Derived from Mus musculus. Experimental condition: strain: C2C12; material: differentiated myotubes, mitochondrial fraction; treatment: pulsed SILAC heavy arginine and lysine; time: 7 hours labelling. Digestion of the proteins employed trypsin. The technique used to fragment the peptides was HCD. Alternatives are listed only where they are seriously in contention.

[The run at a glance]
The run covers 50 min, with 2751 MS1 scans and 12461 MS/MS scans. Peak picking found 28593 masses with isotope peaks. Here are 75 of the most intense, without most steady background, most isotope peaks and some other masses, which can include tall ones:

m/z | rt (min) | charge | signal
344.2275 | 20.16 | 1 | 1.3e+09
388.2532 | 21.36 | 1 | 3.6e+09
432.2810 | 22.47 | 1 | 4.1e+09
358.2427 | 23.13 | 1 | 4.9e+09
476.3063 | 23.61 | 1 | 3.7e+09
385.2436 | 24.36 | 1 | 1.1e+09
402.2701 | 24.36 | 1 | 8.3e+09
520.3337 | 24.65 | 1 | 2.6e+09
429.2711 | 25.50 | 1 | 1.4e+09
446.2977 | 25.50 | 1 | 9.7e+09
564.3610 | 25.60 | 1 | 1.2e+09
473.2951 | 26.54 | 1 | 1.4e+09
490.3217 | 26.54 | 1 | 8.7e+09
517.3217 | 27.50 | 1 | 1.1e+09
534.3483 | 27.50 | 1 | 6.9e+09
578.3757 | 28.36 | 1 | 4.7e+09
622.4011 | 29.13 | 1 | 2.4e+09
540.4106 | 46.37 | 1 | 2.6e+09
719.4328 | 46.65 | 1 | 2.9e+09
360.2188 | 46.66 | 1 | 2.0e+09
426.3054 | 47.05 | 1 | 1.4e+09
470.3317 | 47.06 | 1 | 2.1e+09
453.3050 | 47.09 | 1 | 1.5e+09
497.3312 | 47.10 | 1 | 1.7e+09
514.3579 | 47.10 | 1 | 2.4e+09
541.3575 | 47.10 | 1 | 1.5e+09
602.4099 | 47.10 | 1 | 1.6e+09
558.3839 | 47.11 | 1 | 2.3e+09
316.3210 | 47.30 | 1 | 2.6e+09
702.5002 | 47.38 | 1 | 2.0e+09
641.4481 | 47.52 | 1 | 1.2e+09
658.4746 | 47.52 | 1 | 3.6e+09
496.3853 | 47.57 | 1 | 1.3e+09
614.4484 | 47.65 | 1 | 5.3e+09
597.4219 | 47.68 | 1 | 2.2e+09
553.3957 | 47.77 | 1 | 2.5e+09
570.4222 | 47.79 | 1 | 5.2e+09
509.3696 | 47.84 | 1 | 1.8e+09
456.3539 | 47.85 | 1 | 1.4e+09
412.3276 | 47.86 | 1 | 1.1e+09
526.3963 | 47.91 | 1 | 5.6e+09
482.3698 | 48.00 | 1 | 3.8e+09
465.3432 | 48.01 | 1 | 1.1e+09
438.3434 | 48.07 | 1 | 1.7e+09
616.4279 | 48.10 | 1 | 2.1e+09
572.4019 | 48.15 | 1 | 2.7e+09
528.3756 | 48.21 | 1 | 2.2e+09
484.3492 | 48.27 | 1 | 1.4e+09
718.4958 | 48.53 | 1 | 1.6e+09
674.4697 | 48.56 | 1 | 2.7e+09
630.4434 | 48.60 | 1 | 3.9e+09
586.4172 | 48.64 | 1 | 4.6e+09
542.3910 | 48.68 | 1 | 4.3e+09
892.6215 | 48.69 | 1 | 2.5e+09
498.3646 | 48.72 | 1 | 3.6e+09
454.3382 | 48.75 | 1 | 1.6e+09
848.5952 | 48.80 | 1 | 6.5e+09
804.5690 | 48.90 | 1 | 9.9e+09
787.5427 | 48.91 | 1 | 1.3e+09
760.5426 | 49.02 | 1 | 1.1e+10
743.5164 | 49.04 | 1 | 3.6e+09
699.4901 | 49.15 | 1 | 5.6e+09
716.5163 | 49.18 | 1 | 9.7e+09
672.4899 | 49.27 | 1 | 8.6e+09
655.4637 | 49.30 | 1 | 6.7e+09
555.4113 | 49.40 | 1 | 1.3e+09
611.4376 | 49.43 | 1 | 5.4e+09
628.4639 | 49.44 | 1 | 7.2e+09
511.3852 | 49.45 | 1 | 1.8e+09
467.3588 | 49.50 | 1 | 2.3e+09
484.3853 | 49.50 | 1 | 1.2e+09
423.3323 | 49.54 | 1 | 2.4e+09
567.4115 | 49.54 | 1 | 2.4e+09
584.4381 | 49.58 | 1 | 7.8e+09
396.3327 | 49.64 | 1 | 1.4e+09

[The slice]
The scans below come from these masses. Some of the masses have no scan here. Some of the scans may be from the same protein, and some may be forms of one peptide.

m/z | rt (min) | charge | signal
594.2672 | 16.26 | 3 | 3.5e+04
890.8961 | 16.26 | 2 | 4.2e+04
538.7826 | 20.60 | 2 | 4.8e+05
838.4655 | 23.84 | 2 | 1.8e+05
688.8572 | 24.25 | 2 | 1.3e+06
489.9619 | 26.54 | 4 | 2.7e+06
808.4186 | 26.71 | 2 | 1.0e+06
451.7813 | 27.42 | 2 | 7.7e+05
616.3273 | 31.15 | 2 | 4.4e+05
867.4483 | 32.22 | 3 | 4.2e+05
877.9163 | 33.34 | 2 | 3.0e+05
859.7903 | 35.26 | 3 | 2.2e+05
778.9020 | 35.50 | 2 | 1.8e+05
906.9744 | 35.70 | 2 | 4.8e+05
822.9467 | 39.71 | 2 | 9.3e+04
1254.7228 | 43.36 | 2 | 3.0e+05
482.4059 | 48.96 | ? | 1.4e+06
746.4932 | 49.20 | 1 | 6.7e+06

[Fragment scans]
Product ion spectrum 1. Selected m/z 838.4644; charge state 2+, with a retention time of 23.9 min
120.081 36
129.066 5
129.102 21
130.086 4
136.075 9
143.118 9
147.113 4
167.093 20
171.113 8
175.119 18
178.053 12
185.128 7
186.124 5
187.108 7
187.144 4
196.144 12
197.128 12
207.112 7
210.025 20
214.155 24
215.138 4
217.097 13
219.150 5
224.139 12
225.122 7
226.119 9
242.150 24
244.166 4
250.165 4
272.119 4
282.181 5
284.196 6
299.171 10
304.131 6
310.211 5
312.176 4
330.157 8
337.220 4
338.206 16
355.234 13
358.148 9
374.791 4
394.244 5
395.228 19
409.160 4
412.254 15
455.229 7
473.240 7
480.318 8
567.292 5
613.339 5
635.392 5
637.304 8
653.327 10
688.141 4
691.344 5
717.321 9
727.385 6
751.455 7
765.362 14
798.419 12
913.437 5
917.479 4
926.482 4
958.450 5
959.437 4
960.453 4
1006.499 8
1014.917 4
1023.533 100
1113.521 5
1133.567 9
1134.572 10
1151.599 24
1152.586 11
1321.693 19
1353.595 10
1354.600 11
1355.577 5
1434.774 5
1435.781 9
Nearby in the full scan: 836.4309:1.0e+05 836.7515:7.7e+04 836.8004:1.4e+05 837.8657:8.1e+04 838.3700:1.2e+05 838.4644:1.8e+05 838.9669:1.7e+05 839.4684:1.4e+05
Best candidate: QLLGIQPQANTSLHR
P(correct): 0.99
Identified fragments: internal LG-CO 143.118, internal LG 171.113, y(1) 175.119, a(2) 214.155, b(2)-H2O 224.139, b(2)-NH3 225.122, internal QP 226.119, b(2) 242.150, internal LLG 284.196, internal GIQ 299.171, y(2) 312.176, b(3)-H2O 337.220, b(3)-NH3 338.206, b(3) 355.234, b(4)-H2O 394.244, b(4)-NH3 395.228, b(4) 412.254, y(8)-NH3++ 455.229, y(10)-H2O++ 567.292, y(5) 613.339, b(6)-H2O 635.392, y(6) 727.385, y(7) 798.419, y(8) 926.482, y(9)-NH3 1006.499, y(9) 1023.533, y(10)-H2O 1133.567, y(10)-NH3 1134.572, y(10) 1151.599, y(12) 1321.693, y(13) 1434.774

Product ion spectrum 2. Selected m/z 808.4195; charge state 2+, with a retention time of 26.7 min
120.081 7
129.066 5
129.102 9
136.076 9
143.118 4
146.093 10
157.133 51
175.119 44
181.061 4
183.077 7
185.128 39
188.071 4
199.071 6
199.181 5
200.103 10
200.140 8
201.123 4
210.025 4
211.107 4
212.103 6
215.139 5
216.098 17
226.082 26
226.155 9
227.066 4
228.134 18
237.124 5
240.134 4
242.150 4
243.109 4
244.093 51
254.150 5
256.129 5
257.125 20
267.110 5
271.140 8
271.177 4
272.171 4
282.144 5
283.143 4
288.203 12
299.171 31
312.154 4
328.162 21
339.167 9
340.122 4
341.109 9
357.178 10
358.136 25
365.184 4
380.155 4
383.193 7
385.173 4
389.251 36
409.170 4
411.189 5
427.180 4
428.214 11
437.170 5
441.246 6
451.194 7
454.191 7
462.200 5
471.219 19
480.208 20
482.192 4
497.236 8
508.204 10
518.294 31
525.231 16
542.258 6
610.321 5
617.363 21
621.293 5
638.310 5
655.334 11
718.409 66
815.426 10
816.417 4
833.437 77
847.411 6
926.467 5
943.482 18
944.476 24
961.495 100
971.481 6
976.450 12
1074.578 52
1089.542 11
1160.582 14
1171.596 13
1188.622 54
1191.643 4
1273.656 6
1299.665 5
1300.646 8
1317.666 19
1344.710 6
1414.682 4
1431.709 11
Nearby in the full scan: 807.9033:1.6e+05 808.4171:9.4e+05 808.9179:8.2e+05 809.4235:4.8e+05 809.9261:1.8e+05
Best candidate: ALNENLQDTVETIR
P(correct): 0.99
Identified fragments: a(2) 157.133, y(1) 175.119, b(2) 185.128, internal LN-CO 200.140, internal TV 201.123, internal TI 215.139, internal NE-CO 216.098, internal NE-H2O 226.082, internal LN 228.134, internal LQ 242.150, internal NE 244.093, a(3) 271.177, b(3)-NH3 282.144, y(2) 288.203, b(3) 299.171, internal LNE-H2O 339.167, internal NEN-H2O 340.122, internal LNE 357.178, internal NEN 358.136, y(3) 389.251, b(4)-NH3 411.189, b(4) 428.214, internal LNEN 471.219, y(4) 518.294, b(5)-NH3 525.231, b(5) 542.258, y(5) 617.363, b(6)-NH3 638.310, b(6) 655.334, y(6) 718.409, y(7)-H2O 815.426, y(7)-NH3 816.417, y(7) 833.437, y(8)-H2O 943.482, y(8)-NH3 944.476, y(8) 961.495, y(9) 1074.578, y(10)-NH3 1171.596, y(10) 1188.622, y(11)-H2O 1299.665, y(11)-NH3 1300.646, y(11) 1317.666, y(12)-NH3 1414.682, y(12) 1431.709

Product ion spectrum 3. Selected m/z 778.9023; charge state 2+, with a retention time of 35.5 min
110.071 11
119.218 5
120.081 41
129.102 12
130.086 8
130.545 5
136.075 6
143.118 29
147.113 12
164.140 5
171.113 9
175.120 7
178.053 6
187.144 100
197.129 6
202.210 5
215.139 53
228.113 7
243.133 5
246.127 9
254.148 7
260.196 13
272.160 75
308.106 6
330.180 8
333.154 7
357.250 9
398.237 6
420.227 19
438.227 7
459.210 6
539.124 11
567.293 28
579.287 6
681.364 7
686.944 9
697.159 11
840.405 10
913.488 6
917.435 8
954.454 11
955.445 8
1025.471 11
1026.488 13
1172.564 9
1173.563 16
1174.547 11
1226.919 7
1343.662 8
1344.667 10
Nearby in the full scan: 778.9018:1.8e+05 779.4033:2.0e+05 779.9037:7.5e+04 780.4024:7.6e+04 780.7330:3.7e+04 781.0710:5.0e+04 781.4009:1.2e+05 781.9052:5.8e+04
Best candidate: TLGIFANC[Carbamidomethyl]IFC[Carbamidomethyl]LK
P(correct): 0.99
Identified fragments: imm F 120.081, y(1)-H2O 129.102, y(1)-NH3 130.086, internal LG-CO 143.118, y(1) 147.113, internal LG 171.113, a(2) 187.144, b(2)-H2O 197.129, b(2) 215.139, b(3)-H2O 254.148, y(2) 260.196, b(3) 272.160, internal FC[Carbamidomethyl] 308.106, internal FAN 333.154, y(3) 420.227, y(4) 567.293, y(6) 840.405, y(7) 954.454, y(9) 1172.564

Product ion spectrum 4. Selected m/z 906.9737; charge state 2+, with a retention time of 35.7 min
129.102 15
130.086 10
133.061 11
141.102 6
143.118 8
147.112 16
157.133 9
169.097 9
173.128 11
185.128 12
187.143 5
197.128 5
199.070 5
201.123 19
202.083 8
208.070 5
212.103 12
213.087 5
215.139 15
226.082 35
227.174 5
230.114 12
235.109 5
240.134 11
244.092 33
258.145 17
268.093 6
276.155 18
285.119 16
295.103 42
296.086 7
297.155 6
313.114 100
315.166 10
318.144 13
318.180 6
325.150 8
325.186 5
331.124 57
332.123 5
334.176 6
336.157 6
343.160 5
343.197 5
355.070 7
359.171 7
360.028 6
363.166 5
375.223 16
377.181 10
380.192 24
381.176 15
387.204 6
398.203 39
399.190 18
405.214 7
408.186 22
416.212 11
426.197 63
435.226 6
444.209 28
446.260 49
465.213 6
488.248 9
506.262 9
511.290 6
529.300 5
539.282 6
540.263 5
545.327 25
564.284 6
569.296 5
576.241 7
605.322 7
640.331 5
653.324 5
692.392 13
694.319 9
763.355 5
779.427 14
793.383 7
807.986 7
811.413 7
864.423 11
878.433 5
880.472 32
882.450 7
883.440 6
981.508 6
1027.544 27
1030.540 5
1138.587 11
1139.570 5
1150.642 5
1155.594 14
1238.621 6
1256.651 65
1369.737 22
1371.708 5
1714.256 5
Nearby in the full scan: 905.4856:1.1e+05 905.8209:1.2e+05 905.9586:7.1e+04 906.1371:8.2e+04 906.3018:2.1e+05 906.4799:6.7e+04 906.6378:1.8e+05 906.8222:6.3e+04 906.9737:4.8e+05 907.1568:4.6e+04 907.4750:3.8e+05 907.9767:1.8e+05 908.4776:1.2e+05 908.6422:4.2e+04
Best candidate: ENSLITQFTSFVAVEK
P(correct): 0.99
Identified fragments: y(1)-H2O 129.102, y(1)-NH3 130.086, y(1) 147.112, internal SL-CO 173.128, internal IT-CO 187.143, internal IT-H2O 197.128, internal SL 201.123, internal NS 202.083, internal TQ-H2O 212.103, internal IT 215.139, b(2)-H2O 226.082, internal LI 227.174, internal TQ 230.114, internal SF 235.109, b(2) 244.092, y(2)-H2O 258.145, y(2) 276.155, internal NSL-H2O 297.155, b(3)-H2O 313.114, internal NSL 315.166, internal FVA 318.180, internal ITQ-H2O 325.186, b(3) 331.124, internal SFV 334.176, internal ITQ 343.197, internal TQF-H2O 359.171, y(3) 375.223, internal TQF 377.181, internal SFVA 405.214, a(4) 416.212, b(4)-H2O 426.197, internal TSFV 435.226, b(4) 444.209, y(4) 446.260, b(5)-H2O 539.282, b(5)-NH3 540.263, y(5) 545.327, y(10)-H2O++ 569.296, b(6)-H2O 640.331, y(6) 692.392, y(7) 779.427, y(8) 880.472, y(9) 1027.544, y(10) 1155.594, y(11) 1256.651, y(12) 1369.737

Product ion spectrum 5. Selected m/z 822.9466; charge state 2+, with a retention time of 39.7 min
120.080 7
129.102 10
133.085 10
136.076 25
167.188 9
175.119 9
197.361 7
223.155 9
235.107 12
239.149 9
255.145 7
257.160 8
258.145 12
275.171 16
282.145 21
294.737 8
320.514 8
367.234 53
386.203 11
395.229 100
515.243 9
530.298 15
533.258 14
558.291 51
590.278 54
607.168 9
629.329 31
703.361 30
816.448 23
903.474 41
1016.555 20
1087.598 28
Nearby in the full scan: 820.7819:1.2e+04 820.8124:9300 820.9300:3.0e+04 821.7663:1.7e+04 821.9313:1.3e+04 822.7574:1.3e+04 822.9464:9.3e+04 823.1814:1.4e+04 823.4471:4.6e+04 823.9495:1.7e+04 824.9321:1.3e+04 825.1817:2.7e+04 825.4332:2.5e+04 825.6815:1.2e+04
Best candidate: [Gln->pyro-Glu]-QVALYALSLLGEEQK
P(correct): 0.99
Identified fragments: y(1)-H2O 129.102, imm Y 136.076, internal YA 235.107, y(2)-H2O 257.160, y(2)-NH3 258.145, y(2) 275.171, b(3) 282.145, a(4) 367.234, y(3)-H2O 386.203, b(4) 395.229, y(4)-H2O 515.243, a(5) 530.298, y(4) 533.258, b(5) 558.291, y(5) 590.278, b(6) 629.329, y(6) 703.361, y(7) 816.448, y(8) 903.474, y(9) 1016.555, y(10) 1087.598

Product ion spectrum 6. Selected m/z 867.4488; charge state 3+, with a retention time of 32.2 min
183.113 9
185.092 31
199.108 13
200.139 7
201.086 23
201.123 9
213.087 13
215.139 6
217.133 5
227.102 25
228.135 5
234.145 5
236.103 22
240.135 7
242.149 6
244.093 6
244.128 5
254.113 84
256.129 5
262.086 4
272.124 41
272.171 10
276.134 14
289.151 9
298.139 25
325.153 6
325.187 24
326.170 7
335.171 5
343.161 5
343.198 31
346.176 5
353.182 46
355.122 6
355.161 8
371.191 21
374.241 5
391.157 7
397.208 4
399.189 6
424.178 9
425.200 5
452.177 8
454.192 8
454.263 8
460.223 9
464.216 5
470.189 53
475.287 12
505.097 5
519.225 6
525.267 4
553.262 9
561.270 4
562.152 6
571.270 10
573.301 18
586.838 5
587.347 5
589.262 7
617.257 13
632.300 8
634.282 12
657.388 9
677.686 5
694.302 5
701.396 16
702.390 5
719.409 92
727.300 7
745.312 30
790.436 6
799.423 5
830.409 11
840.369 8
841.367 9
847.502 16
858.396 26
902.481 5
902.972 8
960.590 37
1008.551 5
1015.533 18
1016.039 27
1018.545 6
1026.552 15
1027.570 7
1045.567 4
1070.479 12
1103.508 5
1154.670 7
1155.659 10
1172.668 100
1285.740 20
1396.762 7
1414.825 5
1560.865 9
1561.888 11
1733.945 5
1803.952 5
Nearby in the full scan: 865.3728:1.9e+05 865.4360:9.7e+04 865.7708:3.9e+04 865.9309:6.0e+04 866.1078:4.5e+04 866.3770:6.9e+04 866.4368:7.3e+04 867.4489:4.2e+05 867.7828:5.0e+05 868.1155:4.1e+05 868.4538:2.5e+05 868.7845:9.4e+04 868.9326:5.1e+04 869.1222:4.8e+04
Best candidate: AEPSSVPEAGDFQLPDIKPFTNIK
P(correct): 0.99
Identified fragments: b(2) 201.086, internal AGD 244.093, internal PSS-H2O 254.113, internal PSS 272.124, b(3) 298.139, internal VPE 326.170, internal PFT 346.176, internal PEAG 355.161, internal PSSV 371.191, y(3) 374.241, internal VPEA 397.208, b(5)-H2O 454.192, internal PDIK 454.263, internal PEAGD 470.189, y(4) 475.287, b(6)-H2O 553.262, b(6) 571.270, internal PFTNI 573.301, y(10)++ 586.838, internal PEAGDF 617.257, y(6)-H2O 701.396, y(6)-NH3 702.390, y(6) 719.409, y(7) 847.502, y(16)++ 902.481, y(8) 960.590, y(18)++ 1015.533, y(18)++ isotope 1016.039, y(10)-H2O 1154.670, y(10)-NH3 1155.659, y(10) 1172.668, y(11) 1285.740, y(12)-NH3 1396.762, y(13) 1560.865, y(16) 1803.952

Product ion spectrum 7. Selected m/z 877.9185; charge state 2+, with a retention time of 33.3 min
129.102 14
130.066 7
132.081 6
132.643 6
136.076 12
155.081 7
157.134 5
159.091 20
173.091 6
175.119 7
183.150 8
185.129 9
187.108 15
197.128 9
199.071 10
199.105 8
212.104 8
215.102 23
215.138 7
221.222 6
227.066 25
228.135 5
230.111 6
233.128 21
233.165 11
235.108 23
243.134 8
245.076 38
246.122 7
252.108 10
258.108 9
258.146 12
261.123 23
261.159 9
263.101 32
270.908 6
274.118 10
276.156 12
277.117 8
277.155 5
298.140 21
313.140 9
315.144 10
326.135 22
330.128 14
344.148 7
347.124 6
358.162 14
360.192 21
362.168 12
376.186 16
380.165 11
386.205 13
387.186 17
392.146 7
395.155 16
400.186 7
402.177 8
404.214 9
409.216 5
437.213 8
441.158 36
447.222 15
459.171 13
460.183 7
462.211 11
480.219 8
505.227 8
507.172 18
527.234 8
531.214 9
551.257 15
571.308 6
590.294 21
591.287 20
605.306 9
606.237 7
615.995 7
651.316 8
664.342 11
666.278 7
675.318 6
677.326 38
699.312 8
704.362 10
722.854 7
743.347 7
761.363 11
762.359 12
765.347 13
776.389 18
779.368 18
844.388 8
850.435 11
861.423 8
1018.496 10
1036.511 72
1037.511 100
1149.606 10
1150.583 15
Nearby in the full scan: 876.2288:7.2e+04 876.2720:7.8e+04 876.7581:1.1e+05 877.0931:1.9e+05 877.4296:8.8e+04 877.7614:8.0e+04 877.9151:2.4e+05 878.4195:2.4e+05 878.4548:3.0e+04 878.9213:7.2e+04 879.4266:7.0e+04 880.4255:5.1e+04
Best candidate: EDVDFLPYVSWQEK
P(correct): 0.99
Identified fragments: y(1)-H2O 129.102, imm Y 136.076, imm W 159.091, b(2)-H2O 227.066, b(2) 245.076, y(2)-H2O 258.146, y(2) 276.156, b(3)-H2O 326.135, internal DVD 330.128, b(3) 344.148, internal PYV 360.192, internal DFL 376.186, y(3)-H2O 386.205, y(3)-NH3 387.186, internal SWQ 402.177, y(3) 404.214, b(4)-H2O 441.158, internal PYVS 447.222, b(4) 459.171, y(4) 590.294, b(5) 606.237, y(5) 677.326, internal PYVSWQ 761.363, y(6) 776.389, y(8)-H2O 1018.496, y(8) 1036.511, y(9) 1149.606

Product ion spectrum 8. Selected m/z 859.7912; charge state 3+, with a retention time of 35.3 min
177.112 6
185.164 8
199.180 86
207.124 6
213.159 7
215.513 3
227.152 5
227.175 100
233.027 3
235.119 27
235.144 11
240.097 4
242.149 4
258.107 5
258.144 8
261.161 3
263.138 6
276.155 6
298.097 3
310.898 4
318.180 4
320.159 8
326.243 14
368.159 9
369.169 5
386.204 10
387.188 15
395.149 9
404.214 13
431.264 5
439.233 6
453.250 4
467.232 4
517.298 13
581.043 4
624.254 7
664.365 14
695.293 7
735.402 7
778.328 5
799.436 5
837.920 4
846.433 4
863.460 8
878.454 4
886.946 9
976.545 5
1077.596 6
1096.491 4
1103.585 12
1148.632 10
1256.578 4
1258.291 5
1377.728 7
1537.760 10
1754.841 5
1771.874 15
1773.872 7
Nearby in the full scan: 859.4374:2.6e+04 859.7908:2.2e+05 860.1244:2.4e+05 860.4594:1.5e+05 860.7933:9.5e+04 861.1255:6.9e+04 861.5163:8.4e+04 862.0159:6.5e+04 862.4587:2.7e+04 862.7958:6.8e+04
Best candidate: LLVYGFIPHC[Carbamidomethyl]TQATLQAFIQEK
P(correct): 0.99
Identified fragments: internal LV-CO 185.164, a(2) 199.180, internal PH-CO 207.124, internal LV 213.159, b(2) 227.175, internal PH 235.119, internal VY-CO 235.144, internal QE-H2O 240.097, internal LQ 242.149, internal QE 258.107, y(2)-H2O 258.144, internal FI 261.161, internal VY 263.138, y(2) 276.155, internal HC[Carbamidomethyl] 298.097, internal GFI 318.180, internal VYG 320.159, b(3) 326.243, internal YGF 368.159, y(3)-H2O 386.204, y(3)-NH3 387.188, internal PHC[Carbamidomethyl] 395.149, y(3) 404.214, internal VYGF 467.232, y(4) 517.298, internal PHC[Carbamidomethyl]TQ 624.254, y(5) 664.365, internal PHC[Carbamidomethyl]TQA 695.293, y(6) 735.402, y(14)++ 837.920, y(7)-NH3 846.433, y(7) 863.460, y(8) 976.545, y(9) 1077.596, y(10) 1148.632, y(12) 1377.728, y(13) 1537.760, y(15)-NH3 1754.841, y(15) 1771.874

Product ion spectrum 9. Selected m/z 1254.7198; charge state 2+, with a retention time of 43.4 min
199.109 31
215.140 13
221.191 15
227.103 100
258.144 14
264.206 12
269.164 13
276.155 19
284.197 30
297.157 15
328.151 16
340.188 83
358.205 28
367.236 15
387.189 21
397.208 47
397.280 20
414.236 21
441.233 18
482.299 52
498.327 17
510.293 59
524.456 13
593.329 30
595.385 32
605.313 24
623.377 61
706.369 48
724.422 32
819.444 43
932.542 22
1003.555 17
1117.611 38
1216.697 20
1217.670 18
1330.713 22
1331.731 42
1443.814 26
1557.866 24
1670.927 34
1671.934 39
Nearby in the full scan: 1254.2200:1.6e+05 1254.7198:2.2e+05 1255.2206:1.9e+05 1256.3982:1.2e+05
Best candidate: LTPELGLILNLNVNALLTSLEEK as its M+1 isotope
P(correct): 0.99
Identified fragments: b(2) 215.140, y(2)-H2O 258.144, y(2) 276.155, a(3) 284.197, internal TPE 328.151, internal PEL 340.188, y(3)-H2O 387.189, internal PELG 397.208, internal LGLI 397.280, b(4) 441.233, internal PELGL 510.293, b(6)-H2O 593.329, y(5) 605.313, internal PELGLI 623.377, y(6) 706.369, b(7) 724.422, y(7) 819.444, y(8) 932.542, y(9) 1003.555, y(10) 1117.611, y(11) 1216.697, y(12) 1330.713, y(13) 1443.814, y(14) 1557.866, y(15) 1670.927, y(15) isotope 1671.934

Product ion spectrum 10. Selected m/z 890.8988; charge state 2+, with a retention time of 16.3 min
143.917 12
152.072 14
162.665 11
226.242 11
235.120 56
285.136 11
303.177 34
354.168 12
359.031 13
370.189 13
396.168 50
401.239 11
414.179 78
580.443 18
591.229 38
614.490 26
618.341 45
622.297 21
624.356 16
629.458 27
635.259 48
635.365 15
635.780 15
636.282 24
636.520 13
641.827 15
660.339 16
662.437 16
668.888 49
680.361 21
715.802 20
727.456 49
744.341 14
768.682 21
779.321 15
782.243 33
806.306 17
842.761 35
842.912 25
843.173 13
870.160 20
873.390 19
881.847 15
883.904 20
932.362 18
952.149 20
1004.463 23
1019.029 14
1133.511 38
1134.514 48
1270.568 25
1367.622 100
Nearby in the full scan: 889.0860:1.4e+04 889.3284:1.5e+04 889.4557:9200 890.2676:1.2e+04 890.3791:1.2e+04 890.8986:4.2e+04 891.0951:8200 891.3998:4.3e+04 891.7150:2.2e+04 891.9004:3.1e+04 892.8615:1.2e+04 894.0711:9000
Best candidate: EFHPHENTEVEEQR
P(correct): 0.90
Identified fragments: y(2) 303.177, b(3)-H2O 396.168, b(3) 414.179, y(10)++ 635.780, y(5) 660.339, y(12)-NH3++ 744.341, y(7)-NH3 873.390, y(8) 1004.463, y(9) 1133.511, y(9) isotope 1134.514, y(10) 1270.568, y(11) 1367.622

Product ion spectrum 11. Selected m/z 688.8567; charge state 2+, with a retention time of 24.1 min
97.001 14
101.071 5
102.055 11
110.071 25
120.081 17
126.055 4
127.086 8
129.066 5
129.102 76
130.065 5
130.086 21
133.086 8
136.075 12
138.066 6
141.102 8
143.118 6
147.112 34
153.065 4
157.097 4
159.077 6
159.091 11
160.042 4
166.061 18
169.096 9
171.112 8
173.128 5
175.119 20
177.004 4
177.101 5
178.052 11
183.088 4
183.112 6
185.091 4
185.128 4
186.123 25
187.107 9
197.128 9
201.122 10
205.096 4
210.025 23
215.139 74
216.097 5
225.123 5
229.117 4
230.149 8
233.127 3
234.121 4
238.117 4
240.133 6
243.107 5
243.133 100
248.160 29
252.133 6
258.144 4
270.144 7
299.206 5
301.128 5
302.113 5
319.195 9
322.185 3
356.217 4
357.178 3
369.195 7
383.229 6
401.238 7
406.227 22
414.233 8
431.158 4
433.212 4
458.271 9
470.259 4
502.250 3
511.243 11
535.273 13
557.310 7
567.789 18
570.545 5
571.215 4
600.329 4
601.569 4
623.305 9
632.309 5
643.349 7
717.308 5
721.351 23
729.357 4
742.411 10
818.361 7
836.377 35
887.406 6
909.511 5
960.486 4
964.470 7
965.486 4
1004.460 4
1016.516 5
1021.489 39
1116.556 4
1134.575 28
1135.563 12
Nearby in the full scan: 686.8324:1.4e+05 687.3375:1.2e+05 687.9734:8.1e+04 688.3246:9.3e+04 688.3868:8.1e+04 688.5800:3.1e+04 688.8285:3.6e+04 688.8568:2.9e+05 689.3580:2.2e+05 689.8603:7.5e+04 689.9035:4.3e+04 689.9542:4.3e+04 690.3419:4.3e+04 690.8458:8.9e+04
Best candidate: LELGKDWESATK
P(correct): 0.99
Identified fragments: imm E 102.055, y(1)-H2O 129.102, y(1)-NH3 130.086, internal LG-CO 143.118, y(1) 147.112, internal SA 159.077, imm W 159.091, internal LG 171.112, internal GK 186.123, a(2) 215.139, b(2)-H2O 225.123, y(2)-H2O 230.149, b(2) 243.133, y(2) 248.160, internal LGK 299.206, internal DW 302.113, y(3) 319.195, b(3) 356.217, y(4) 406.227, internal LGKD 414.233, internal DWE 431.158, y(9)-H2O++ 502.250, y(9)++ 511.243, y(5) 535.273, y(10)++ 567.789, y(11)-H2O++ 623.305, y(11)++ 632.309, y(6) 721.351, y(7)-H2O 818.361, y(7) 836.377, y(8) 964.470, y(9)-NH3 1004.460, y(9) 1021.489, y(10)-H2O 1116.556, y(10) 1134.575

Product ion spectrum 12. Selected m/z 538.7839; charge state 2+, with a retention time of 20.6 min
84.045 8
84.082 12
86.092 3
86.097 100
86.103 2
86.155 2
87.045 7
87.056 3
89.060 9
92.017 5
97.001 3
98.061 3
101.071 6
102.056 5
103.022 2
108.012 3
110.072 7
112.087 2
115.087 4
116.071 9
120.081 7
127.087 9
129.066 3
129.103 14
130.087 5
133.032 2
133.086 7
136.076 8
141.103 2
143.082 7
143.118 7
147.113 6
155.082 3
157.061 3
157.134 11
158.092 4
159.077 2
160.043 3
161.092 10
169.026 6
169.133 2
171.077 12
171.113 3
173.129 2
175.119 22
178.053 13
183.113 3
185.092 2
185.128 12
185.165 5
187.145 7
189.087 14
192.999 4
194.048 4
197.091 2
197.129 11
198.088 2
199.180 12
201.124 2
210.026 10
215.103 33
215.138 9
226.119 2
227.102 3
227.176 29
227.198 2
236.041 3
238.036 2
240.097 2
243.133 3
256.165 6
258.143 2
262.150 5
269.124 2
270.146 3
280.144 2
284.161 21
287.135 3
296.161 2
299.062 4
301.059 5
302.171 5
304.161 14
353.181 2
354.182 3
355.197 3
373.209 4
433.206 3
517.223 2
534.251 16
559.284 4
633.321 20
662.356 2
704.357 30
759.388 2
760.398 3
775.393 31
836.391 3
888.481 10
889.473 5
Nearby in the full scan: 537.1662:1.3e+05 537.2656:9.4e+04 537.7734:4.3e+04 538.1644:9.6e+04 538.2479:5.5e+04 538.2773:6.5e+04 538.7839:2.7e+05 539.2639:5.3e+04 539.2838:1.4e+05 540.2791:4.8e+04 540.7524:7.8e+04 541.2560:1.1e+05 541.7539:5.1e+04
Best candidate: STLAAVTEER
P(correct): 0.99
Identified fragments: imm E-H2O 84.045, imm L/I 86.097, imm E 102.056, imm R-NH3 112.087, internal AA-CO 115.087, internal AA 143.082, internal AV-CO 143.118, internal LA-CO 157.134, y(1)-NH3 158.092, a(2) 161.092, b(2)-H2O 171.077, internal AV 171.113, internal VT-CO 173.129, y(1) 175.119, internal VT-H2O 183.113, internal LA 185.128, internal TL-CO 187.145, b(2) 189.087, internal TL-H2O 197.129, internal VT 201.124, internal TL 215.138, internal LAA 256.165, b(3)-H2O 284.161, y(2)-NH3 287.135, b(3) 302.171, y(2) 304.161, b(4)-H2O 355.197, b(4) 373.209, y(3) 433.206, y(4)-NH3 517.223, y(4) 534.251, y(5) 633.321, y(6) 704.357, y(7) 775.393, y(8) 888.481

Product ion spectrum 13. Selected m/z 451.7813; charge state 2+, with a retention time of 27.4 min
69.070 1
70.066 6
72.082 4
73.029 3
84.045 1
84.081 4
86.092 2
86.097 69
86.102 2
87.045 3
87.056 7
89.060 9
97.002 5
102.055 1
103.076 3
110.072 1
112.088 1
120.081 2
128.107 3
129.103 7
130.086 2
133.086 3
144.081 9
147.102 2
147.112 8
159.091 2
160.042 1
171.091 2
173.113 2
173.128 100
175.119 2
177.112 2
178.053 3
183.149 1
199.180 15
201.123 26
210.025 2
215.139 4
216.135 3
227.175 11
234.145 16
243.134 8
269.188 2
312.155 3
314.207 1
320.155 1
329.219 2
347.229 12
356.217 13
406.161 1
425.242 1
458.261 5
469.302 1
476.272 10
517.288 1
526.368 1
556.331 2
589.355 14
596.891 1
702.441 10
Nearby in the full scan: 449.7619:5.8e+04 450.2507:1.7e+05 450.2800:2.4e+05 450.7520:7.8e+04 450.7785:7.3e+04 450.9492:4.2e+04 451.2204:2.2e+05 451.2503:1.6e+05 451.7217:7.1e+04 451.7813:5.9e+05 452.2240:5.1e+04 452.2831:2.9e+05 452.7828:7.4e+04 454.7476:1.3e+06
Best candidate: SLIIELSK
P(correct): 0.99
Identified fragments: imm E-H2O 84.045, imm K-NH3 84.081, imm L/I 86.097, imm E 102.055, y(1)-H2O 129.103, y(1)-NH3 130.086, y(1) 147.112, a(2) 173.128, internal LI-CO 199.180, b(2) 201.123, internal IE-CO 215.139, y(2)-H2O 216.135, internal LI 227.175, y(2) 234.145, internal IE 243.134, b(3) 314.207, y(3)-H2O 329.219, y(3) 347.229, internal IIE 356.217, y(4)-H2O 458.261, internal LIIE 469.302, y(4) 476.272, b(5) 556.331, y(5) 589.355, y(6) 702.441

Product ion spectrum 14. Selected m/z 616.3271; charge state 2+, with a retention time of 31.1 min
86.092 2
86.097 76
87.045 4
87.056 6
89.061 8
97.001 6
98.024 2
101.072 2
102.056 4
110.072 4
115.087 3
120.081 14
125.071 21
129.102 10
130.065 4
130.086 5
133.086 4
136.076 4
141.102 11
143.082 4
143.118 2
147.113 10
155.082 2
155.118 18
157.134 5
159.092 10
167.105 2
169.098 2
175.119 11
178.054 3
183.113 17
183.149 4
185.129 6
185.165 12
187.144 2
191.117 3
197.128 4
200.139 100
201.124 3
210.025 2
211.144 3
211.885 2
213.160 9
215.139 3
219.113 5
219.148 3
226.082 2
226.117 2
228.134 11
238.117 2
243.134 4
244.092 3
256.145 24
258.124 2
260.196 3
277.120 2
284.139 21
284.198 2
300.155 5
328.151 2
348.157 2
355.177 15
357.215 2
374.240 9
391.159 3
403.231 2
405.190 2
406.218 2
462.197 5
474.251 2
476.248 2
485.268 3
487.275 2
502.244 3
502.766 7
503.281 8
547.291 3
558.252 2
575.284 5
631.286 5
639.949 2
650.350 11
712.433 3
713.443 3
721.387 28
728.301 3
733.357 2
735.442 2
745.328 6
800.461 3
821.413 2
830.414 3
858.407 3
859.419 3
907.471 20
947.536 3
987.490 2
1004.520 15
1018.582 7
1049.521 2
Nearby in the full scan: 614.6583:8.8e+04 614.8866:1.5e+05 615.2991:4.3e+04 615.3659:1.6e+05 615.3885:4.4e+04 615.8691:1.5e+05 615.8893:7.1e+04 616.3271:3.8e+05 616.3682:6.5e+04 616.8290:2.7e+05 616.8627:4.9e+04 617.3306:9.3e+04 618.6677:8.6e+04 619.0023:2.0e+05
Best candidate: NIPWAFENIK
P(correct): 0.99
Identified fragments: imm L/I 86.097, a(1) 87.056, imm E 102.056, imm F 120.081, y(1)-H2O 129.102, y(1)-NH3 130.086, y(1) 147.113, imm W 159.092, internal IP-CO 183.149, internal AF-CO 191.117, a(2) 200.139, internal IP 211.144, internal AF 219.113, internal EN-H2O 226.082, b(2) 228.134, internal EN 244.092, internal PW-CO 256.145, internal WA 258.124, y(2) 260.196, internal FE 277.120, internal PW 284.139, internal AFE 348.157, internal PWA 355.177, y(3)-NH3 357.215, y(3) 374.240, internal FEN 391.159, internal WAF 405.190, internal AFEN 462.197, y(4)-H2O 485.268, internal PWAF 502.244, y(8)++ 502.766, y(4) 503.281, internal PWAFE 631.286, y(5) 650.350, y(6) 721.387, internal PWAFEN 745.328, a(7) 830.414, b(7) 858.407, y(7) 907.471, y(8)-NH3 987.490, y(8) 1004.520

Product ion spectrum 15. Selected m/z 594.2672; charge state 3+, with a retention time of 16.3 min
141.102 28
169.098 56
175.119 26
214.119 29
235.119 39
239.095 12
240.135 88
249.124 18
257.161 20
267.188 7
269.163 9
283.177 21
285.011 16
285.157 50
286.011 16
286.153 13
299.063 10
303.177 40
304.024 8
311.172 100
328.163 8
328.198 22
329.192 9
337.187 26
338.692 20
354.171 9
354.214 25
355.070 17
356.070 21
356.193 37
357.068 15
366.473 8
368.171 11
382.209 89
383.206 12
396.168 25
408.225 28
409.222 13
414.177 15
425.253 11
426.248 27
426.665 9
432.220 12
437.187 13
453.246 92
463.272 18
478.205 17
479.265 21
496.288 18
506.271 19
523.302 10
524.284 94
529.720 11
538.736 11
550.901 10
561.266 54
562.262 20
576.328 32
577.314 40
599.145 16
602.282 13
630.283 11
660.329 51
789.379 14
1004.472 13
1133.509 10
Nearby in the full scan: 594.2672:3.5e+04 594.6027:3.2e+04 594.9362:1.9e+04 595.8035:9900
Same neutral mass as scan 10, at another charge and at about the same time. The peaks in common include scan 10's b(3), y(2), y(5), y(8) and y(9).
Best candidate: EFHPHENTEVEEQR
P(correct): 0.99
Identified fragments: y(1) 175.119, a(2) 249.124, y(2)-NH3 286.153, y(2) 303.177, b(3)-H2O 396.168, b(3) 414.177, y(3) 432.220, b(7)-H2O++ 437.187, y(4) 561.266, b(5)-H2O 630.283, y(5) 660.329, y(6) 789.379, y(8) 1004.472, y(9) 1133.509

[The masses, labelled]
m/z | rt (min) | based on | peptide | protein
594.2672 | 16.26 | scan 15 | EFHPHENTEVEEQR | Parp4
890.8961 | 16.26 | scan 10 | EFHPHENTEVEEQR | Parp4
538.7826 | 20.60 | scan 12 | STLAAVTEER | Golgb1
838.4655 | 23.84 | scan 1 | QLLGIQPQANTSLHR | Parp4
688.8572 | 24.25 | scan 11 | LELGKDWESATK | Parp4
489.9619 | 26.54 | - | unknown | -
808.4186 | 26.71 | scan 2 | ALNENLQDTVETIR | Parp4
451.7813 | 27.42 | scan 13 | SLIIELSK | Parp4
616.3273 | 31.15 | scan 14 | NIPWAFENIK | Parp4
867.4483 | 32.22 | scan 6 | AEPSSVPEAGDFQLPDIKPFTNIK | Parp4
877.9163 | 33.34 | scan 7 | EDVDFLPYVSWQEK | Parp4
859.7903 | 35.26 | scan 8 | LLVYGFIPHC[Carbamidomethyl]TQATLQAFIQEK | Parp4
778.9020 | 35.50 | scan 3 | TLGIFANC[Carbamidomethyl]IFC[Carbamidomethyl]LK | Parp4
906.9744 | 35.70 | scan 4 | ENSLITQFTSFVAVEK | Parp4
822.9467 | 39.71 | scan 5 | [Gln->pyro-Glu]-QVALYALSLLGEEQK | Parp4
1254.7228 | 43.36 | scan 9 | LTPELGLILNLNVNALLTSLEEK as its M+1 isotope | Parp4
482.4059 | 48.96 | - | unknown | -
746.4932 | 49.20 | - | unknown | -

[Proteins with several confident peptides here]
- Scans 1, 2, 3, 4, 5, 6, 7, 8, 9, 10, 11, 13, 14 and 15: 13 peptides of Protein mono-ADP-ribosyltransferase PARP4 (Parp4, E9PYK3). These scans cover residues 2-14, 566-603, 753-766, 890-904, 1077-1098, 1150-1173, 1194-1207, 1834-1856, 1907-1916 and 1936-1962 of its 1969 residues.